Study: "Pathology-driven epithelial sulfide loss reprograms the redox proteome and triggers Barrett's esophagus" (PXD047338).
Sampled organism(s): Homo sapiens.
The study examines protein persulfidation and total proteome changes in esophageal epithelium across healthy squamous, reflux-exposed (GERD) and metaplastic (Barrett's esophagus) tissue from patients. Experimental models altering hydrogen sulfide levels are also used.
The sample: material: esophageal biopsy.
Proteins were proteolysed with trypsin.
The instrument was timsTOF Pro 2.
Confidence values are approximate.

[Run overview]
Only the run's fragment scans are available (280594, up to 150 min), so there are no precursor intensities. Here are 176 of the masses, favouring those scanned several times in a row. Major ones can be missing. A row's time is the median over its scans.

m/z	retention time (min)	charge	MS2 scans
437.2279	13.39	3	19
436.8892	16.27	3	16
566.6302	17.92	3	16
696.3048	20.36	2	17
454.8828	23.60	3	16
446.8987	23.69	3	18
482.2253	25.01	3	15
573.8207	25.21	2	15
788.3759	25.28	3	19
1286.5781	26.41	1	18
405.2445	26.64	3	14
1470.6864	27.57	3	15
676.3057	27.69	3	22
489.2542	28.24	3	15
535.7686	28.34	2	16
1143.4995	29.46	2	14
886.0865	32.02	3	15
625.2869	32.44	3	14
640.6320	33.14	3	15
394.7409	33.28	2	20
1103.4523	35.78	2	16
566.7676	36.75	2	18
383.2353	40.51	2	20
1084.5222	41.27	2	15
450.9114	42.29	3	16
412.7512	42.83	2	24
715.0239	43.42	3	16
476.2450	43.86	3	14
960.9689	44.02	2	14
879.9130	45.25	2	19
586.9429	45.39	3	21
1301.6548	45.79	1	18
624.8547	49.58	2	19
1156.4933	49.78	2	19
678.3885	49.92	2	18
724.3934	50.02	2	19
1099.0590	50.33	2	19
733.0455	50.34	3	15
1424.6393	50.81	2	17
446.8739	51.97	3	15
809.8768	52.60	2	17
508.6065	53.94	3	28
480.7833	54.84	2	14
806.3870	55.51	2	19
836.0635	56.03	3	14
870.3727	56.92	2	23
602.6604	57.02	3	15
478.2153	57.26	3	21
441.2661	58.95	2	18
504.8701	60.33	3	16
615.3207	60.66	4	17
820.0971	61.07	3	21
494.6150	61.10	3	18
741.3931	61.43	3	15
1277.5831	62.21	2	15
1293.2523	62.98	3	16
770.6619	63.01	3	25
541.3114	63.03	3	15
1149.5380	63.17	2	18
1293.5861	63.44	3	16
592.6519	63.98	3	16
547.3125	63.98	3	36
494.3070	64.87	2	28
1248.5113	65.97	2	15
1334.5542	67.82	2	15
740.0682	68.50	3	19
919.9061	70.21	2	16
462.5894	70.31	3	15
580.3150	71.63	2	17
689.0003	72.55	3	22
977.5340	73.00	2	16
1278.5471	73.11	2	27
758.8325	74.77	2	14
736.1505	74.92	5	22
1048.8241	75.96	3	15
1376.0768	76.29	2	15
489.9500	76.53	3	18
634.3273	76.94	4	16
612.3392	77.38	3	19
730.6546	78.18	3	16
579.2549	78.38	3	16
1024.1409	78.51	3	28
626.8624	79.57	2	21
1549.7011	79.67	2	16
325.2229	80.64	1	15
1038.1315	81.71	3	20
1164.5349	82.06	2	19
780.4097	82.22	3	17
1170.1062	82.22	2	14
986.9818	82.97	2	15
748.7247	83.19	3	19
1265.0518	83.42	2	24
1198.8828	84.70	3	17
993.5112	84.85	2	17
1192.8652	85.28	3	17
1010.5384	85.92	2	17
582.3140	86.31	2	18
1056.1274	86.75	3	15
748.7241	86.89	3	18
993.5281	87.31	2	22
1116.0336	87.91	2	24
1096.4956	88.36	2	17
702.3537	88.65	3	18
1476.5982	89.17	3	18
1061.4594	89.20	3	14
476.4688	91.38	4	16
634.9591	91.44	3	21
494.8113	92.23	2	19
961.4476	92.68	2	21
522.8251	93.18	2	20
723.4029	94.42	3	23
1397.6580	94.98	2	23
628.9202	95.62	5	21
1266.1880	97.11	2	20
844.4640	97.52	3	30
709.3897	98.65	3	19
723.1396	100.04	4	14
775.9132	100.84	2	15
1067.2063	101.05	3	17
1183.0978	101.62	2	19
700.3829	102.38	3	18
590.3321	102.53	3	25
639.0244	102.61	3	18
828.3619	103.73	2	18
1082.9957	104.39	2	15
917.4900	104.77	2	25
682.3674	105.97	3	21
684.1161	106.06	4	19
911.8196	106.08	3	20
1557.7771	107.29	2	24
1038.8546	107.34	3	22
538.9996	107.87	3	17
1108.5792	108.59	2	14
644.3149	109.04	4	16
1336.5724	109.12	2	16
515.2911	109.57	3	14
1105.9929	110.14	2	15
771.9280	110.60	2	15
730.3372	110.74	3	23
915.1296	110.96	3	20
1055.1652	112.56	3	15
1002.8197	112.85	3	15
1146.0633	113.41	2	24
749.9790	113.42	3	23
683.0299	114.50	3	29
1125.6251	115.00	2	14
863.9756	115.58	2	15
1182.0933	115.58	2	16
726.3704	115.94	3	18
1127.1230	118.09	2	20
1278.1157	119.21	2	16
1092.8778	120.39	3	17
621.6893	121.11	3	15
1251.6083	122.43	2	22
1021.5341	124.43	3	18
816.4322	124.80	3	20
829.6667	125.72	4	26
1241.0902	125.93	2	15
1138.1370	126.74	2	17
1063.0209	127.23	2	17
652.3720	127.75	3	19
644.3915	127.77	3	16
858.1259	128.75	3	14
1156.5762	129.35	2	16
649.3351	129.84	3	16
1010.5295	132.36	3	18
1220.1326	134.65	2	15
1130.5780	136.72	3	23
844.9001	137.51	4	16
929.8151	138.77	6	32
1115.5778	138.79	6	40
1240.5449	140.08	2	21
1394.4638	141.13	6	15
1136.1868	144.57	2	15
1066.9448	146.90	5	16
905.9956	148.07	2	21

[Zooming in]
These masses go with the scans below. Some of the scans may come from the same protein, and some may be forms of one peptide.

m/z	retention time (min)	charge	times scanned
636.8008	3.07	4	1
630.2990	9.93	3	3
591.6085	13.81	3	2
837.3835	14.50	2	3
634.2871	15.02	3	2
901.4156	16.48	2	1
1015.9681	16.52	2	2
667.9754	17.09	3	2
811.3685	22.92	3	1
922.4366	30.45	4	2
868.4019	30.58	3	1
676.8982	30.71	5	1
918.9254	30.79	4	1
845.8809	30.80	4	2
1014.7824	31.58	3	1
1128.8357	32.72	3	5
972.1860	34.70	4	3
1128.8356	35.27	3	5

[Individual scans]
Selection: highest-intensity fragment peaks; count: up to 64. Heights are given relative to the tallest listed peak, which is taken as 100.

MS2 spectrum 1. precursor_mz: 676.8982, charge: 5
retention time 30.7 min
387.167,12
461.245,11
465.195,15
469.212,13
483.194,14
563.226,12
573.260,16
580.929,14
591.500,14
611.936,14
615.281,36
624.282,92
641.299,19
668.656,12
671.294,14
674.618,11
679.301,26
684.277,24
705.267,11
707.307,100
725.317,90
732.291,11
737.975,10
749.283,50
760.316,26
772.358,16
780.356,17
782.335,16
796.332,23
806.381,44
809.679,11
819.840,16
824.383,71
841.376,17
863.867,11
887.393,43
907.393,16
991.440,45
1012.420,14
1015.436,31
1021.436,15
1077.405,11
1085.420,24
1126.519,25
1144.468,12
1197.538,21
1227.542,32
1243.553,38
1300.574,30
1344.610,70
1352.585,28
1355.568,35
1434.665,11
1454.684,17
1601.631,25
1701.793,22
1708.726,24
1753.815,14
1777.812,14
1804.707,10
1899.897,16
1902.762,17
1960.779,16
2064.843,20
Top candidate: unidentified

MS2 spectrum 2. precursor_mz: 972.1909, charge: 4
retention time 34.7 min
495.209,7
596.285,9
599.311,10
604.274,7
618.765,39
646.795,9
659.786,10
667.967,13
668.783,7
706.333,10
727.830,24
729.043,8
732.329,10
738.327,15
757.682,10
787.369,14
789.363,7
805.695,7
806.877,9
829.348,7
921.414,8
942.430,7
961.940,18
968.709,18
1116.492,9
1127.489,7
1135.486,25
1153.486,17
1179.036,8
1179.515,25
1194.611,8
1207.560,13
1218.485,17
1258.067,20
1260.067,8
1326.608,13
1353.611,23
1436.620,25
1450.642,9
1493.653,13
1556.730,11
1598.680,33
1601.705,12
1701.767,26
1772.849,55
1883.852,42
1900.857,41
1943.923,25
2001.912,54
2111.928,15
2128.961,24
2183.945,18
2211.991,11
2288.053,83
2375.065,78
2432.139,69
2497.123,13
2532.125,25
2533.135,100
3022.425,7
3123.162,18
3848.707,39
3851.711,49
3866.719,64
Top candidate: EQ[+0.9840]DRAHQTGETVTGSGTQTQAGATQTVEQDSSHQTGR - 65%; EQDR[+0.9840]AHQTGETVTGSGTQTQAGATQTVEQDSSHQTGR - 15%; EQDRAHQ[+0.9840]TGETVTGSGTQTQAGATQTVEQDSSHQTGR - 5%; something unlisted - 15%
The site of the modification is ambiguous.
From: Cornulin (CRNN, Q9UBG3)
Peak annotations, taking the likeliest candidate: {"2533.135": "y25", "2288.053": "y22", "2375.065": "y23", "2432.139": "y24", "1772.849": "y17", "2001.912": "y19", "1883.852": "y18-NH3", "1900.857": "y18", "618.765": "b11-H2O^2+", "1598.680": "b15", "1701.767": "y16", "1436.620": "b13-H2O", "1135.486": "b10-H2O", "1179.515": "y23-NH3^2+", "727.830": "b13^2+", "1353.611": "b12", "1258.067": "y25-H2O^2+", "1153.486": "b10", "738.327": "b6", "2111.928": "y20-H2O", "787.369": "y14^2+", "667.967": "y19^3+", "1493.653": "b14-H2O", "1207.560": "b24^2+", "1326.608": "y12-H2O", "1179.036": "y23-H2O^2+", "668.783": "b12-NH3^2+", "1127.489": "y10-NH3", "942.430": "y18-NH3^2+"}

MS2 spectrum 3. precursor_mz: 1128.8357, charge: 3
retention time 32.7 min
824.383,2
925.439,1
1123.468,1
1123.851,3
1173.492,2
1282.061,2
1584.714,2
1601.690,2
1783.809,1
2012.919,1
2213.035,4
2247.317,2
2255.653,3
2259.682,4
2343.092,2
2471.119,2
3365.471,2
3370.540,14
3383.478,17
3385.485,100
Top candidate: AHQTGETVTGSGTQTQAGATQTVEQDS[+27.9949]SHQTGR - 10%; AHQTGETVTGSGTQTQAGATQTVEQDSS[+27.9949]HQTGR - 10%; AHQTGETVTGSGTQTQAGATQTVEQDSSHQT[+27.9949]GR - 10%; something unlisted - 70%
The site of the modification is ambiguous.
From: Cornulin (CRNN, Q9UBG3), if the peptide is right
Peak annotations, taking the likeliest candidate: {"2213.035": "b23", "1584.714": "b16", "1601.690": "y14", "824.383": "b8", "1783.809": "b19", "2012.919": "b21", "925.439": "b9"}

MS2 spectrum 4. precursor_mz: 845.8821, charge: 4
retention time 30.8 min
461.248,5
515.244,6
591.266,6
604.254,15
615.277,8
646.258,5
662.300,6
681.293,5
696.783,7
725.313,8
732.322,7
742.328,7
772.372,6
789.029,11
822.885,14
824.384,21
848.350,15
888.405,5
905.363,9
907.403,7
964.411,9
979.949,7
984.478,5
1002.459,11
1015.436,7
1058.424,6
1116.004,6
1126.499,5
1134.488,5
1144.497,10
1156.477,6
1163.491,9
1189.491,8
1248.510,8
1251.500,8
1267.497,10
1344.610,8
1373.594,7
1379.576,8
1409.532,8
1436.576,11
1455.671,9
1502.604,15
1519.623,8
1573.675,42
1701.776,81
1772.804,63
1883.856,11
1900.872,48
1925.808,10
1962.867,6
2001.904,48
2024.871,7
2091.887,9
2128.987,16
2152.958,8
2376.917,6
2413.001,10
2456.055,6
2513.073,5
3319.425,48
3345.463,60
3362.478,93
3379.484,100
Top candidate: none found

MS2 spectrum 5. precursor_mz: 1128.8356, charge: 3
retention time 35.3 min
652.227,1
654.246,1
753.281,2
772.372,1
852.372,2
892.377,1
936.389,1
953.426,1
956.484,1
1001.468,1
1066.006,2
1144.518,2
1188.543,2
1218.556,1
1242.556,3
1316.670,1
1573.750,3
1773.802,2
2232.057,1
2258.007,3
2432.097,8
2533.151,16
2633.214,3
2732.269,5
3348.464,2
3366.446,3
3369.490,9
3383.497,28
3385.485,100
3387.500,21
Top candidate: [+27.9949]-AHQTGETVTGSGTQTQAGATQTVEQDSSHQTGR - 20%; AHQT[+27.9949]GETVTGSGTQTQAGATQTVEQDSSHQTGR - 5%; AHQTGET[+27.9949]VTGSGTQTQAGATQTVEQDSSHQTGR - 5%; something unlisted - 70%
The site of the modification is ambiguous.
From: Cornulin (CRNN, Q9UBG3), if the peptide is right
Peak annotations, taking the likeliest candidate: {"2533.151": "y25", "2432.097": "y24", "1573.750": "y14", "1144.518": "y10", "852.372": "b8", "953.426": "b9", "772.372": "y7", "1001.468": "y19^2+", "936.389": "b9-NH3"}

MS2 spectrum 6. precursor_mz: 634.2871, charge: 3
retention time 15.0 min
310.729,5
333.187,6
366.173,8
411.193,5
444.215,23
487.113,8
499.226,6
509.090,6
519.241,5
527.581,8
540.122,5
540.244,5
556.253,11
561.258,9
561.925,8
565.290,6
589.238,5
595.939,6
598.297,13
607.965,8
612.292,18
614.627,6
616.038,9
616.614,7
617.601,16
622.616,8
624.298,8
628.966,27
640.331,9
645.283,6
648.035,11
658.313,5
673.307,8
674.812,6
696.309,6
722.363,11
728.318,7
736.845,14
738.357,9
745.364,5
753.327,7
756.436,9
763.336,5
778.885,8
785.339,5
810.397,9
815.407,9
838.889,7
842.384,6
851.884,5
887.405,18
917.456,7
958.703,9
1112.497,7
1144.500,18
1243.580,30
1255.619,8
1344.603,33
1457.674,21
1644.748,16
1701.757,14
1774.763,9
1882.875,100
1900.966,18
Top candidate: QAGATQTVEQDSSHQTGR - 90%
From: Cornulin (CRNN, Q9UBG3)
Peak annotations: {"1344.603": "y12", "1243.580": "y11", "444.215": "y4-NH3", "1144.500": "y10", "887.405": "y8", "1644.748": "y15", "736.845": "y13^2+", "1701.757": "y16", "598.297": "y5", "1112.497": "b11-NH3", "728.318": "y13-NH3^2+", "842.384": "y16-H2O^2+", "499.226": "y9-H2O^2+", "333.187": "y3", "411.193": "b5-H2O", "540.244": "b6-NH3", "658.313": "b7"}

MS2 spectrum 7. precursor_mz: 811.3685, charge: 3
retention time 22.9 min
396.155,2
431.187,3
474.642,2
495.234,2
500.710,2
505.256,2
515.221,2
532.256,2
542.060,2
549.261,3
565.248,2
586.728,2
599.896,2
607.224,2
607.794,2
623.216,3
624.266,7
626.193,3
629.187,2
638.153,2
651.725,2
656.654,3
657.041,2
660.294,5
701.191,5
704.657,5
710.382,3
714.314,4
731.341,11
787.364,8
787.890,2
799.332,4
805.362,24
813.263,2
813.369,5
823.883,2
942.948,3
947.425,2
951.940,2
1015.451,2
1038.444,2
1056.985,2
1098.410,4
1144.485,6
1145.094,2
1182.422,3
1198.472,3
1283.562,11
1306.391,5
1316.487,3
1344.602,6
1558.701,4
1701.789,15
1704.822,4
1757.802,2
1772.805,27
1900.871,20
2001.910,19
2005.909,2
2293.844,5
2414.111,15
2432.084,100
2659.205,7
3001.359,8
Compared with scan 6, the neutral mass is about 531.24 Da heavier. Shared peaks include scan 6's y10, y12 and y16.
Top candidate: GSGTQTQAGATQTVEQDSSHQTGR - 90%
From: Cornulin (CRNN, Q9UBG3)
Peak annotations: {"2432.084": "p", "1772.805": "y17", "805.362": "p-H2O^3+", "1900.871": "y18", "2001.910": "y19", "1701.789": "y16", "731.341": "b8", "787.364": "y14^2+", "1344.602": "y12", "1144.485": "y10", "660.294": "b7", "714.314": "b8-NH3", "431.187": "b5", "1015.451": "y9", "1056.985": "y20-NH3^2+"}

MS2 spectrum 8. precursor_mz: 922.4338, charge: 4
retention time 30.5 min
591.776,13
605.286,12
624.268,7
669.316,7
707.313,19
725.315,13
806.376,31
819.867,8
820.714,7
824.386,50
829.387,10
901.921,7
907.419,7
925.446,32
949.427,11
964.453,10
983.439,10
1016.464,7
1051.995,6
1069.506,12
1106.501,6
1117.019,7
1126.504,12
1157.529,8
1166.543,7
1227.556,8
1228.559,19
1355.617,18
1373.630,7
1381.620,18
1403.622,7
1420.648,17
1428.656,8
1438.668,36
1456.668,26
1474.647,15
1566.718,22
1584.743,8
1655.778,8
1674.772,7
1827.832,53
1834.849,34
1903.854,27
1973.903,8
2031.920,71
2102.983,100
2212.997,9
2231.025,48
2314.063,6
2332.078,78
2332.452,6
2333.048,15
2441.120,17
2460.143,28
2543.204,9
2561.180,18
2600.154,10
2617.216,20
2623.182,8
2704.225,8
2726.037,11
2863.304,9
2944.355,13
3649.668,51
Top candidate: AHQTGETVTGSGTQTQAGATQTVEQDSSHQTGR[+14.0157]TSK - 15%; AHQTGETVTGSGTQTQAGATQTVE[+14.0157]QDSSHQTGRTSK - 10%; AHQTGETVTGSGTQTQAGATQTVEQD[+14.0157]SSHQTGRTSK - 10%; something unlisted - 65%
The site of the modification is ambiguous.
From: Cornulin (CRNN, Q9UBG3), if the peptide is right
Peak annotations, taking the likeliest candidate: {"2102.983": "y20", "2332.078": "y22", "2031.920": "y19", "824.386": "b8", "2231.025": "y21", "1438.668": "b15-H2O", "925.446": "b9", "806.376": "b8-H2O", "2460.143": "y23", "1903.854": "y17", "1456.668": "b15", "1566.718": "b16-H2O", "707.313": "b7-H2O", "2561.180": "y24", "1381.620": "y27^2+", "1355.617": "b14", "1474.647": "y13", "2944.355": "y29-H2O", "725.315": "b7", "605.286": "b13-H2O^2+", "1126.504": "b12", "1069.506": "b11", "964.453": "b10-H2O", "2600.154": "y25-H2O", "829.387": "y15-NH3^2+", "2863.304": "y28", "2543.204": "y24-H2O", "2212.997": "b23", "819.867": "b17-NH3^2+", "1157.529": "y22-H2O^2+", "1655.778": "b17", "1227.556": "b13", "1584.743": "b16", "1428.656": "a15", "907.419": "b9-H2O", "1674.772": "y15", "1166.543": "y22^2+", "624.268": "b6", "669.316": "b14-H2O^2+", "820.714": "y23^3+", "901.921": "y16^2+", "1016.464": "y19^2+", "1051.995": "y20^2+", "2314.063": "y22-H2O"}

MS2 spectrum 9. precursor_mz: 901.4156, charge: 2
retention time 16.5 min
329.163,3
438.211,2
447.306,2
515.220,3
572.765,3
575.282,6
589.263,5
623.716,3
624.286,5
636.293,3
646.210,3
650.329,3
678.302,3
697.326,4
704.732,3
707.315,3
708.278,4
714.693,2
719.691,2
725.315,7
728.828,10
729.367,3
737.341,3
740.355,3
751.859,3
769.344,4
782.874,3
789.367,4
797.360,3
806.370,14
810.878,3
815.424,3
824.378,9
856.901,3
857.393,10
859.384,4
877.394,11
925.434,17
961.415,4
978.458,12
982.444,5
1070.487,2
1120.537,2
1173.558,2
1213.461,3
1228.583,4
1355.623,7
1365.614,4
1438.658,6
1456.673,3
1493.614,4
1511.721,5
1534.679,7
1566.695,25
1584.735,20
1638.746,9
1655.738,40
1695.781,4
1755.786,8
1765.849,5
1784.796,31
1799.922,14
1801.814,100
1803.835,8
Top candidate: AHQTGETVTGSGTQTQAGA - 99%
From: Cornulin (CRNN, Q9UBG3)
Peak annotations: {"1655.738": "b17", "1566.695": "b16-H2O", "1584.735": "b16", "925.434": "b9", "806.370": "b8-H2O", "978.458": "y11", "877.394": "y10", "857.393": "y18-NH3^2+", "728.828": "b15^2+", "824.378": "b8", "1638.746": "b17-NH3", "1355.623": "b14", "725.315": "b7", "575.282": "y6", "1438.658": "b15-H2O", "982.444": "b10", "624.286": "b6", "859.384": "y10-H2O", "961.415": "y11-NH3", "1695.781": "b18-NH3", "697.326": "a7", "856.901": "b18^2+", "1456.673": "b15", "678.302": "b14^2+", "707.315": "b7-H2O", "438.211": "b4"}

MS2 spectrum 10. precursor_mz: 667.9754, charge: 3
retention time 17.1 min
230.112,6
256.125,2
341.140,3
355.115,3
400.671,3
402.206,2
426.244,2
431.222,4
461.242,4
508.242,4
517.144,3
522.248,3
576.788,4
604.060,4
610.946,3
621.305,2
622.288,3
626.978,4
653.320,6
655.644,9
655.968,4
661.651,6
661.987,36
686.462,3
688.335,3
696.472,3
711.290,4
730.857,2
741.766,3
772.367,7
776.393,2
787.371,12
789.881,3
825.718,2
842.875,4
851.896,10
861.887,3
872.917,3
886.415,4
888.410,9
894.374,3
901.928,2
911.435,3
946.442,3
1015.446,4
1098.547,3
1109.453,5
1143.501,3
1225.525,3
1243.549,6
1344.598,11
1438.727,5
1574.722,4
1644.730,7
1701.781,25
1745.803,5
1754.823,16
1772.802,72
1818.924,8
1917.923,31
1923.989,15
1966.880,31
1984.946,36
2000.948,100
Against scan 6, this peptide measures about 101.06 Da heavier. Shared peaks include scan 6's y12, y15 and y16. Shifted by that mass, divided by the ion's charge: scan 6's y13^2+ to 787.371 (y14^2+ here).
Top candidate: TQAGATQTVEQDSSHQTGR - 99%
From: Cornulin (CRNN, Q9UBG3)
Peak annotations: {"1772.802": "y17", "661.987": "p-H2O^3+", "1701.781": "y16", "1754.823": "y17-H2O", "787.371": "y14^2+", "1344.598": "y12", "1644.730": "y15", "772.367": "y7", "230.112": "b2", "1243.549": "y11", "1015.446": "y9", "842.875": "y16-NH3^2+", "461.242": "y4", "341.140": "b4-NH3", "622.288": "y11^2+", "1225.525": "y11-H2O"}

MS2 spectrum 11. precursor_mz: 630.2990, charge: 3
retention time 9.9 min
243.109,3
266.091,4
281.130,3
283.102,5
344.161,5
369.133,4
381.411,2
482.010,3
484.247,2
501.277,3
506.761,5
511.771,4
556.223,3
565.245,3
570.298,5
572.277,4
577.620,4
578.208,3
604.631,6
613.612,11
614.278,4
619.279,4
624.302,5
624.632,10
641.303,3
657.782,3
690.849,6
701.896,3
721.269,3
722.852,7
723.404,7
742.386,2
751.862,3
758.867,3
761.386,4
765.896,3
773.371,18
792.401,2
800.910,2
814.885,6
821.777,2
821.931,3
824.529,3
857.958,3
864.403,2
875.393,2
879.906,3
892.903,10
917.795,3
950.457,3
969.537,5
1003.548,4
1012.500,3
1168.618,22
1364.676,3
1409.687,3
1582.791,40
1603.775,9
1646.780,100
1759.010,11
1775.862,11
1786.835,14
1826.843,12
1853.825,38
Top candidate: NQTTEM[+15.9949]RPERQ[+0.9840]PQTR - 60%; something unlisted - 40%
From: Cornulin (CRNN, Q9UBG3), if the peptide is right
Peak annotations: {"1646.780": "y13", "1582.791": "y13-CH4SO", "1168.618": "y9", "773.371": "y12^2+", "624.632": "p-NH3^3+", "722.852": "y11^2+", "814.885": "y13-H2O^2+", "690.849": "y11-CH4SO^2+", "506.761": "y8^2+", "624.302": "p-H2O^3+", "344.161": "b3", "1012.500": "y8", "721.269": "b6", "243.109": "b2", "501.277": "y4", "484.247": "y4-NH3"}

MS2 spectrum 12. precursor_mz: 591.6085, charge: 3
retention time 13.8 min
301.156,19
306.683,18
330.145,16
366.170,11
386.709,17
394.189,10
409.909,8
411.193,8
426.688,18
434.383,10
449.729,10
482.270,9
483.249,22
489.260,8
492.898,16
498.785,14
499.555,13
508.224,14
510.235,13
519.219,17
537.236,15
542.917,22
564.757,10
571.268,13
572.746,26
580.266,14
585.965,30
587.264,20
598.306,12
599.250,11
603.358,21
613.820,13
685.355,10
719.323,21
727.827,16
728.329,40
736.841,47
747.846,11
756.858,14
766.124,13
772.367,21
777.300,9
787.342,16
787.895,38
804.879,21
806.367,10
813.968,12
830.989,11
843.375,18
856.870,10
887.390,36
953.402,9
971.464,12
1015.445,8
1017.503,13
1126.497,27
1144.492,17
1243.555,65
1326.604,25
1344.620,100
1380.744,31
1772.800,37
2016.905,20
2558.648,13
Relative to scan 6, the neutral mass is about 128.04 Da lighter. Recurring here: that scan's y5, y8, y10, y11, y12 and y13^2+.
Top candidate: AGATQTVEQDSSHQTGR - 99%
From: Cornulin (CRNN, Q9UBG3)
Peak annotations: {"1344.620": "y12", "1243.555": "y11", "736.841": "y13^2+", "728.329": "y13-NH3^2+", "1772.800": "p", "887.390": "y8", "1126.497": "y10-H2O", "572.746": "y10^2+", "1326.604": "y12-H2O", "772.367": "y7", "301.156": "b4", "1144.492": "y10", "727.827": "y13-H2O^2+", "508.224": "y9^2+", "598.306": "y5", "1015.445": "y9", "411.193": "b5-H2O"}

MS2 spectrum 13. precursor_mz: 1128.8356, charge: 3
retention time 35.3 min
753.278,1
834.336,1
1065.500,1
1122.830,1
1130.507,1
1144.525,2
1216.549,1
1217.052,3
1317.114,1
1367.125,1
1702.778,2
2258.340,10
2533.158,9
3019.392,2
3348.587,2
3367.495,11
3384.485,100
Top candidate: [+27.9949]-AHQTGETVTGSGTQTQAGATQTVEQDSSHQTGR - 25%; AHQT[+27.9949]GETVTGSGTQTQAGATQTVEQDSSHQTGR - 5%; something unlisted - 70%
The site of the modification is ambiguous.
From: Cornulin (CRNN, Q9UBG3), if the peptide is right
Peak annotations, taking the likeliest candidate: {"2533.158": "y25", "1217.052": "y24^2+ M+1", "1144.525": "y22^2+", "1122.830": "p-H2O^3+", "1367.125": "y27^2+", "1216.549": "y24^2+", "1065.500": "y20^2+"}

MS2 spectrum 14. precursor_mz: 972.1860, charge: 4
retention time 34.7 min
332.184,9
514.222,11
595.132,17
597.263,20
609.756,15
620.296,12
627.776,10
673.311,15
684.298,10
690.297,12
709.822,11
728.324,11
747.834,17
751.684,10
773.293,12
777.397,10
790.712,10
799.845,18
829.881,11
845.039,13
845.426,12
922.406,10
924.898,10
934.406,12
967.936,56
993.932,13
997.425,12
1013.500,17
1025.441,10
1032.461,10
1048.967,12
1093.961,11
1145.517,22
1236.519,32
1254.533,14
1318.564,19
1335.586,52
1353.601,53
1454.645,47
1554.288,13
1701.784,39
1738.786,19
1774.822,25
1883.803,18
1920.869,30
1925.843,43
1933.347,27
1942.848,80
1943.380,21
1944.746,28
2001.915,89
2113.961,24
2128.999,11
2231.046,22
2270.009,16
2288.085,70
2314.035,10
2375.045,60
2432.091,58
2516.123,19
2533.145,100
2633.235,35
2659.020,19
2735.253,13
Top candidate: EQ[+0.9840]DRAHQTGETVTGSGTQTQAGATQTVEQDSSHQTGR - 25%; EQDRAHQ[+0.9840]TGETVTGSGTQTQAGATQTVEQDSSHQTGR - 25%; EQDR[+0.9840]AHQTGETVTGSGTQTQAGATQTVEQDSSHQTGR - 20%; something unlisted - 30%
The site of the modification is ambiguous.
From: Cornulin (CRNN, Q9UBG3), if the peptide is right
Peak annotations, taking the likeliest candidate: {"2533.145": "y25", "2001.915": "y19", "2288.085": "y22", "2375.045": "y23", "2432.091": "y24", "967.936": "p-NH3^4+", "1353.601": "b12", "1335.586": "b12-H2O", "1454.645": "b13", "1701.784": "y16", "1236.519": "b11-H2O", "2113.961": "b20", "2231.046": "y21", "1943.380": "p^2+", "2516.123": "y25-NH3", "1738.786": "b17-H2O", "799.845": "b15^2+", "747.834": "b14-NH3^2+", "2270.009": "y22-H2O", "1254.533": "b11", "845.039": "y25^3+", "997.425": "y9-H2O", "1048.967": "b20-NH3^2+", "934.406": "b18-NH3^2+", "728.324": "y13-NH3^2+", "627.776": "b11^2+"}

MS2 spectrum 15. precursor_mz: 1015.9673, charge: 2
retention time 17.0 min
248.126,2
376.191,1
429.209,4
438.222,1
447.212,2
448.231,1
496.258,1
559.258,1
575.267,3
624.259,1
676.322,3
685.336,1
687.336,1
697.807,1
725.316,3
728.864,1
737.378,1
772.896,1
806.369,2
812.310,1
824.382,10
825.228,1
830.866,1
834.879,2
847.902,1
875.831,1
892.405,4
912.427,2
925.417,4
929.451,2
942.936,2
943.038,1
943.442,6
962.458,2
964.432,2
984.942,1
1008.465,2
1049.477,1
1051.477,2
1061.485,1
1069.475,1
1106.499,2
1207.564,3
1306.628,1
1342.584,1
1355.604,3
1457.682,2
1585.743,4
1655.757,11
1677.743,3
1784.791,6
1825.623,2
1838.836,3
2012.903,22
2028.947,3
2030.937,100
Compared with scan 9, this peptide measures about 229.10 Da heavier. The peaks in common include that scan's b7, b8, b9, b14 and b17. Shifted by that mass: that scan's y10 to 1106.499 (y12 here), y11 to 1207.564 (y13 here).
Top candidate: AHQTGETVTGSGTQTQAGATQ - 99%
From: Cornulin (CRNN, Q9UBG3)
Peak annotations: {"1655.757": "b17", "824.382": "b8", "892.405": "b19^2+", "429.209": "y5-H2O", "925.417": "b9", "575.267": "y6", "1355.604": "b14", "1677.743": "y18-NH3", "1207.564": "y13", "725.316": "b7", "676.322": "y7", "942.936": "b20^2+", "806.369": "b8-H2O", "447.212": "y5", "962.458": "y10", "248.126": "y2", "1051.477": "b11-H2O", "964.432": "b10-H2O", "1106.499": "y12", "624.259": "b6", "1069.475": "b11", "1049.477": "y11", "1306.628": "y14", "847.902": "b18-H2O^2+"}

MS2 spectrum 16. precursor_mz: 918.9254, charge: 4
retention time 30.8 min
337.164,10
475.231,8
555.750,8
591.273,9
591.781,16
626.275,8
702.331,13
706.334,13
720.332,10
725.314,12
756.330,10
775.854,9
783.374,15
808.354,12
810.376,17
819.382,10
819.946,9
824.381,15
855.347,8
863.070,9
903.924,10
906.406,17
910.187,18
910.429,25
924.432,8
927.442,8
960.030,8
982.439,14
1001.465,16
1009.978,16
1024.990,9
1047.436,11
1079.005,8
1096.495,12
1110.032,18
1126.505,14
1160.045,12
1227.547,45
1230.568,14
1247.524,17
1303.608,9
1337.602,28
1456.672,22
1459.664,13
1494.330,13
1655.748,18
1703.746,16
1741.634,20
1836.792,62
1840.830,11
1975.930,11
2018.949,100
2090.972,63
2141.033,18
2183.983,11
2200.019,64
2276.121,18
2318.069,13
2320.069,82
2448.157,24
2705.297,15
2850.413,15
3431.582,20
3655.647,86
Relative to scan 15, this peptide measures about 1641.75 Da heavier. Recurring here: scan 15's b7, b8 and b17. Moved by the same mass: scan 15's y7 to 2318.069 (y22 here).
Top candidate: AHQTGETVTGSGTQTQAGATQTVEQDSSHQTGRTSK - 60%; something unlisted - 40%
From: Cornulin (CRNN, Q9UBG3), if the peptide is right
Peak annotations: {"2200.019": "y21-NH3", "1227.547": "b13", "1337.602": "b14-H2O", "1456.672": "b15", "1655.748": "b17", "824.381": "b8", "1126.505": "b12", "982.439": "b10", "2318.069": "y22", "725.314": "b7", "819.382": "b17-H2O^2+", "337.164": "b3"}

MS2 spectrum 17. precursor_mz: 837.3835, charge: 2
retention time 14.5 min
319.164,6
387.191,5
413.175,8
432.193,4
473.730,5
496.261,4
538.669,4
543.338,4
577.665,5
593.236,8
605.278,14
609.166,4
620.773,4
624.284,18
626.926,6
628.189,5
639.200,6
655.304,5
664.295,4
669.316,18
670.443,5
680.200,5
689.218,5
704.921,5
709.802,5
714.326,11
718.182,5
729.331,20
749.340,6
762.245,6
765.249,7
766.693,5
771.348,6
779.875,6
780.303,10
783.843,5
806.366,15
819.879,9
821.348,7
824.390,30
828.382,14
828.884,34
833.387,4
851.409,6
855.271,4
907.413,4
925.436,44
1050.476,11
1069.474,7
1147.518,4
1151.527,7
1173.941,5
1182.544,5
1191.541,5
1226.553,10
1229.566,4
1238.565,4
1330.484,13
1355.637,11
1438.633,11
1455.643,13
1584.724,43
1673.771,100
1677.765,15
Relative to scan 9, the neutral mass is about 128.06 Da lighter. Recurring here: scan 9's b6, b8, b9, b14 and b16. Moved by the same mass: that scan's y10 to 749.340 (y8 here).
Top candidate: AHQTGETVTGSGTQTQA - 55%; something unlisted - 45%
From: Cornulin (CRNN, Q9UBG3), if the peptide is right
Peak annotations: {"1673.771": "p", "925.436": "b9", "1584.724": "b16", "828.884": "p-NH3^2+", "824.390": "b8", "669.316": "b14-H2O^2+", "624.284": "b6", "806.366": "b8-H2O", "605.278": "y6", "828.382": "p-H2O^2+", "1355.637": "b14", "1438.633": "b15-H2O", "1069.474": "b11", "319.164": "y3", "749.340": "y8", "907.413": "b9-H2O"}

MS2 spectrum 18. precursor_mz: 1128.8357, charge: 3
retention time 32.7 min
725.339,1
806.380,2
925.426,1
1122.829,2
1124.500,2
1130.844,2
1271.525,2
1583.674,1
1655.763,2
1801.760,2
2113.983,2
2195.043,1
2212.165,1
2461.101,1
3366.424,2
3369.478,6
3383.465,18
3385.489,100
Top candidate: AHQTGETVTGSGTQTQAGATQTVEQDS[+27.9949]SHQTGR - 10%; AHQTGETVTGSGTQTQAGATQTVEQDSS[+27.9949]HQTGR - 10%; AHQTGETVTGSGTQTQAGATQTVEQDSSHQT[+27.9949]GR - 10%; something unlisted - 70%
The site of the modification is ambiguous.
From: Cornulin (CRNN, Q9UBG3), if the peptide is right
Peak annotations, taking the likeliest candidate: {"1122.829": "p-H2O^3+", "1655.763": "b17", "2113.983": "b22", "806.380": "b8-H2O", "925.426": "b9", "1583.674": "y14-H2O", "2195.043": "b23-H2O"}

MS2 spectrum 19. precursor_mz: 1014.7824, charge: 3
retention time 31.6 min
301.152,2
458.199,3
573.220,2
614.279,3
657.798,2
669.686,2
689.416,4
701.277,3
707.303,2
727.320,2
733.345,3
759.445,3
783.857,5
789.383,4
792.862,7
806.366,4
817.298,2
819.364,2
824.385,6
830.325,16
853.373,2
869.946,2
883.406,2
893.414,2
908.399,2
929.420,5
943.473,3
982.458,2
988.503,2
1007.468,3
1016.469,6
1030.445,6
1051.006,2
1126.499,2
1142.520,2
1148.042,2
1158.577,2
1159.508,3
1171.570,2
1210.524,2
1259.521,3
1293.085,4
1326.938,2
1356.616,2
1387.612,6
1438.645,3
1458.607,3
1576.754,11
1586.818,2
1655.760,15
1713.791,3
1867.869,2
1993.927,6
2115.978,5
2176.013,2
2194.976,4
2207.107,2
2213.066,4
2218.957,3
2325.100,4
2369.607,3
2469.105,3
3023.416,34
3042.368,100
Relative to scan 15, the neutral mass is about 1011.41 Da heavier. Recurring here: scan 15's b8 and b17. Shifted by that mass: that scan's y2 to 1259.521 (y11 here), y13 to 2218.957 (y22 here).
Top candidate: AHQTGETVTGSGTQTQAGATQTVEQDSSHQ - 90%
From: Cornulin (CRNN, Q9UBG3)
Peak annotations: {"830.325": "y7", "1655.760": "b17", "792.862": "b16^2+", "824.385": "b8", "1387.612": "y13", "1030.445": "y9", "783.857": "b16-H2O^2+", "806.366": "b8-H2O", "2325.100": "b24-NH3", "2213.066": "b23", "1293.085": "b26^2+", "2218.957": "y22", "701.277": "y6", "1259.521": "y11", "1159.508": "y23^2+", "1438.645": "b15-H2O", "614.279": "b13^2+", "458.199": "y4", "1867.869": "b20-NH3", "908.399": "y17^2+", "573.220": "y5", "883.406": "b19-H2O^2+", "819.364": "b17-H2O^2+", "1126.499": "b12", "707.303": "b7-H2O", "982.458": "b10", "1210.524": "b13-NH3"}

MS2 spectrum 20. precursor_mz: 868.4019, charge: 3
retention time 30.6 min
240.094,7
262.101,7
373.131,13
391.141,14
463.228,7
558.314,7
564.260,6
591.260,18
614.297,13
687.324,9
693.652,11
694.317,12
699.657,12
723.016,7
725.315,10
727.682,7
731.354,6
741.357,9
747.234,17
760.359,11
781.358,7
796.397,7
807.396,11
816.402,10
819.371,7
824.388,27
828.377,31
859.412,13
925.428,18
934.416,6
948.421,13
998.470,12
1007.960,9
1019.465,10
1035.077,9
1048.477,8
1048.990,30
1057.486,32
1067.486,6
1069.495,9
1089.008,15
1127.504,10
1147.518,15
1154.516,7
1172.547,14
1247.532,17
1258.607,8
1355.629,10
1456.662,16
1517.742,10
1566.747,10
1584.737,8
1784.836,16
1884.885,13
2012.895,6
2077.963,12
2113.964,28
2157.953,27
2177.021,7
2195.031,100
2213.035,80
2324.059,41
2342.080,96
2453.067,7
Compared with scan 15, this peptide measures about 572.26 Da heavier. Shared peaks include that scan's b7, b8, b9, b11 and b14. Moved by the same mass: scan 15's y5 to 1019.465 (y10 here), y6 to 1147.518 (y11 here).
Top candidate: AHQTGETVTGSGTQTQAGATQTVEQD - 99%
From: Cornulin (CRNN, Q9UBG3)
Peak annotations: {"2195.031": "b23-H2O", "2342.080": "b24", "2213.035": "b23", "2324.059": "b24-H2O", "1057.486": "b22^2+", "828.377": "b17^2+", "1048.990": "b22-NH3^2+", "2113.964": "b22", "824.388": "b8", "591.260": "y5", "925.428": "b9", "1456.662": "b15", "1147.518": "y11", "391.141": "y3", "948.421": "y9", "1884.885": "b20", "373.131": "y3-H2O", "998.470": "b21-NH3^2+", "1019.465": "y10", "725.315": "b7", "1355.629": "b14", "1069.495": "b11", "1584.737": "b16", "1048.477": "b22-H2O^2+", "463.228": "b9^2+", "796.397": "a8", "819.371": "b17-H2O^2+", "262.101": "y2", "2012.895": "b21", "934.416": "b20-NH3^2+"}

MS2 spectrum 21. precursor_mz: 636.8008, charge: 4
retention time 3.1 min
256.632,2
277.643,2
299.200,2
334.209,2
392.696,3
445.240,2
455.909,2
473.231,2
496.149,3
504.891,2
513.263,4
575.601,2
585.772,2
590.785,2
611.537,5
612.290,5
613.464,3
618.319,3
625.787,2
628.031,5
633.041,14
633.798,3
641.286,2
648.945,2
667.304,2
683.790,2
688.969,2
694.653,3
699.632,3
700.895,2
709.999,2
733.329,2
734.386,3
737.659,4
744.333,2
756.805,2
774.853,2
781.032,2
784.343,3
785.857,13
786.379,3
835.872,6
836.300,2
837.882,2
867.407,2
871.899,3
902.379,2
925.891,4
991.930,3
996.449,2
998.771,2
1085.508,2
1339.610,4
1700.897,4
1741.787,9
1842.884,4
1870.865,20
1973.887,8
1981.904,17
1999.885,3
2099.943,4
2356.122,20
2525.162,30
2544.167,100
Top candidate: TSKQTQEATNDQNRGTETHGQGR - 90%
From: Cornulin (CRNN, Q9UBG3)
Peak annotations: {"2544.167": "p", "2356.122": "y21", "1870.865": "y17", "1981.904": "y18-NH3", "1741.787": "y16", "1973.887": "b18-NH3", "835.872": "y15^2+", "611.537": "y22^4+", "2099.943": "y19", "392.696": "y7^2+", "871.899": "b16-H2O^2+", "445.240": "b4", "709.999": "b19^3+", "277.643": "y5^2+", "867.407": "y8-H2O"}

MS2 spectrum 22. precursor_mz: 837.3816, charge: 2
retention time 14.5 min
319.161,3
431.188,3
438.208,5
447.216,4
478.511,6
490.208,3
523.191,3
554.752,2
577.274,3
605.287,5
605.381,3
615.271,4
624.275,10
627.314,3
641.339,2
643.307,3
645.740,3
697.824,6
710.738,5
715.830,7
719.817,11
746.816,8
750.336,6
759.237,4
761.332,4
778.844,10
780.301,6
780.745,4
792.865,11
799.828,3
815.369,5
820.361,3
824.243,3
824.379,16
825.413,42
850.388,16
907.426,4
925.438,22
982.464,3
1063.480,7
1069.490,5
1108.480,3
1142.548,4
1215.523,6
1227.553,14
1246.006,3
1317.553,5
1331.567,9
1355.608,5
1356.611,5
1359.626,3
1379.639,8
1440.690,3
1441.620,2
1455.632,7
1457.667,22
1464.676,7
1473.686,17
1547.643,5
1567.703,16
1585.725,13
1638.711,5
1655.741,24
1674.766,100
Compared with scan 9, this peptide measures about 128.07 Da lighter. Recurring here: scan 9's b4, b6, b8, b9, b10 and b14. Moved by the same mass, divided by the ion's charge: scan 9's b18^2+ to 792.865 (b16^2+ here), y6 to 447.216 (y4 here), y11 to 850.388 (y9 here).
Top candidate: AHQTGETVTGSGTQTQA - 99%
From: Cornulin (CRNN, Q9UBG3)
Peak annotations: {"925.438": "b9", "850.388": "y9", "1567.703": "b16-NH3", "824.379": "b8", "1227.553": "b13", "1585.725": "y16-NH3", "792.865": "b16^2+", "624.275": "b6", "605.287": "y6", "438.208": "b4", "1356.611": "b14 M+1", "1355.608": "b14", "1069.490": "b11", "447.216": "y4", "907.426": "b9-H2O", "982.464": "b10", "1108.480": "b12-H2O", "319.161": "y3", "554.752": "b12-H2O^2+"}

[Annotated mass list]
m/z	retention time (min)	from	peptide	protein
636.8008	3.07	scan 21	TSKQTQEATNDQNRGTETHGQGR	CRNN
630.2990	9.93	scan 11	NQTTEM[+15.9949]RPERQ[+0.9840]PQTR (uncertain)	CRNN, if the peptide is right
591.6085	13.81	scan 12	AGATQTVEQDSSHQTGR	CRNN
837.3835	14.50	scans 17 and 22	AHQTGETVTGSGTQTQA	CRNN
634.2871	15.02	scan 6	QAGATQTVEQDSSHQTGR	CRNN
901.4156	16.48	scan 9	AHQTGETVTGSGTQTQAGA	CRNN
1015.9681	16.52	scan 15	AHQTGETVTGSGTQTQAGATQ	CRNN
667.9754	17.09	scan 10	TQAGATQTVEQDSSHQTGR	CRNN
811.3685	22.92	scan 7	GSGTQTQAGATQTVEQDSSHQTGR	CRNN
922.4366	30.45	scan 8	AHQTGETVTGSGTQTQAGATQTVEQDSSHQTGR[+14.0157]TSK (only a guess)	CRNN, if the peptide is right
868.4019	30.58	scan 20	AHQTGETVTGSGTQTQAGATQTVEQD	CRNN
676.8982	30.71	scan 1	not assigned	-
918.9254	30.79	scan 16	AHQTGETVTGSGTQTQAGATQTVEQDSSHQTGRTSK (uncertain)	CRNN, if the peptide is right
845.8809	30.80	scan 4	not assigned	-
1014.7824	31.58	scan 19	AHQTGETVTGSGTQTQAGATQTVEQDSSHQ	CRNN
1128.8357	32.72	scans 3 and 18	AHQTGETVTGSGTQTQAGATQTVEQDS[+27.9949]SHQTGR (only a guess)	CRNN, if the peptide is right
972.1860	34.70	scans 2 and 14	EQ[+0.9840]DRAHQTGETVTGSGTQTQAGATQTVEQDSSHQTGR (site uncertain)	CRNN
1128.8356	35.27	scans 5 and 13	[+27.9949]-AHQTGETVTGSGTQTQAGATQTVEQDSSHQTGR (only a guess)	CRNN, if the peptide is right

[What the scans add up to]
- Scans 2, 6, 7, 9, 10, 12, 15, 19, 20, 21 and 22: 11 peptides of Cornulin (CRNN, Q9UBG3). These scans cover residues 216-275 of its 495 residues. Scans 3, 5, 8, 11, 13, 14, 16, 17 and 18 may belong here too.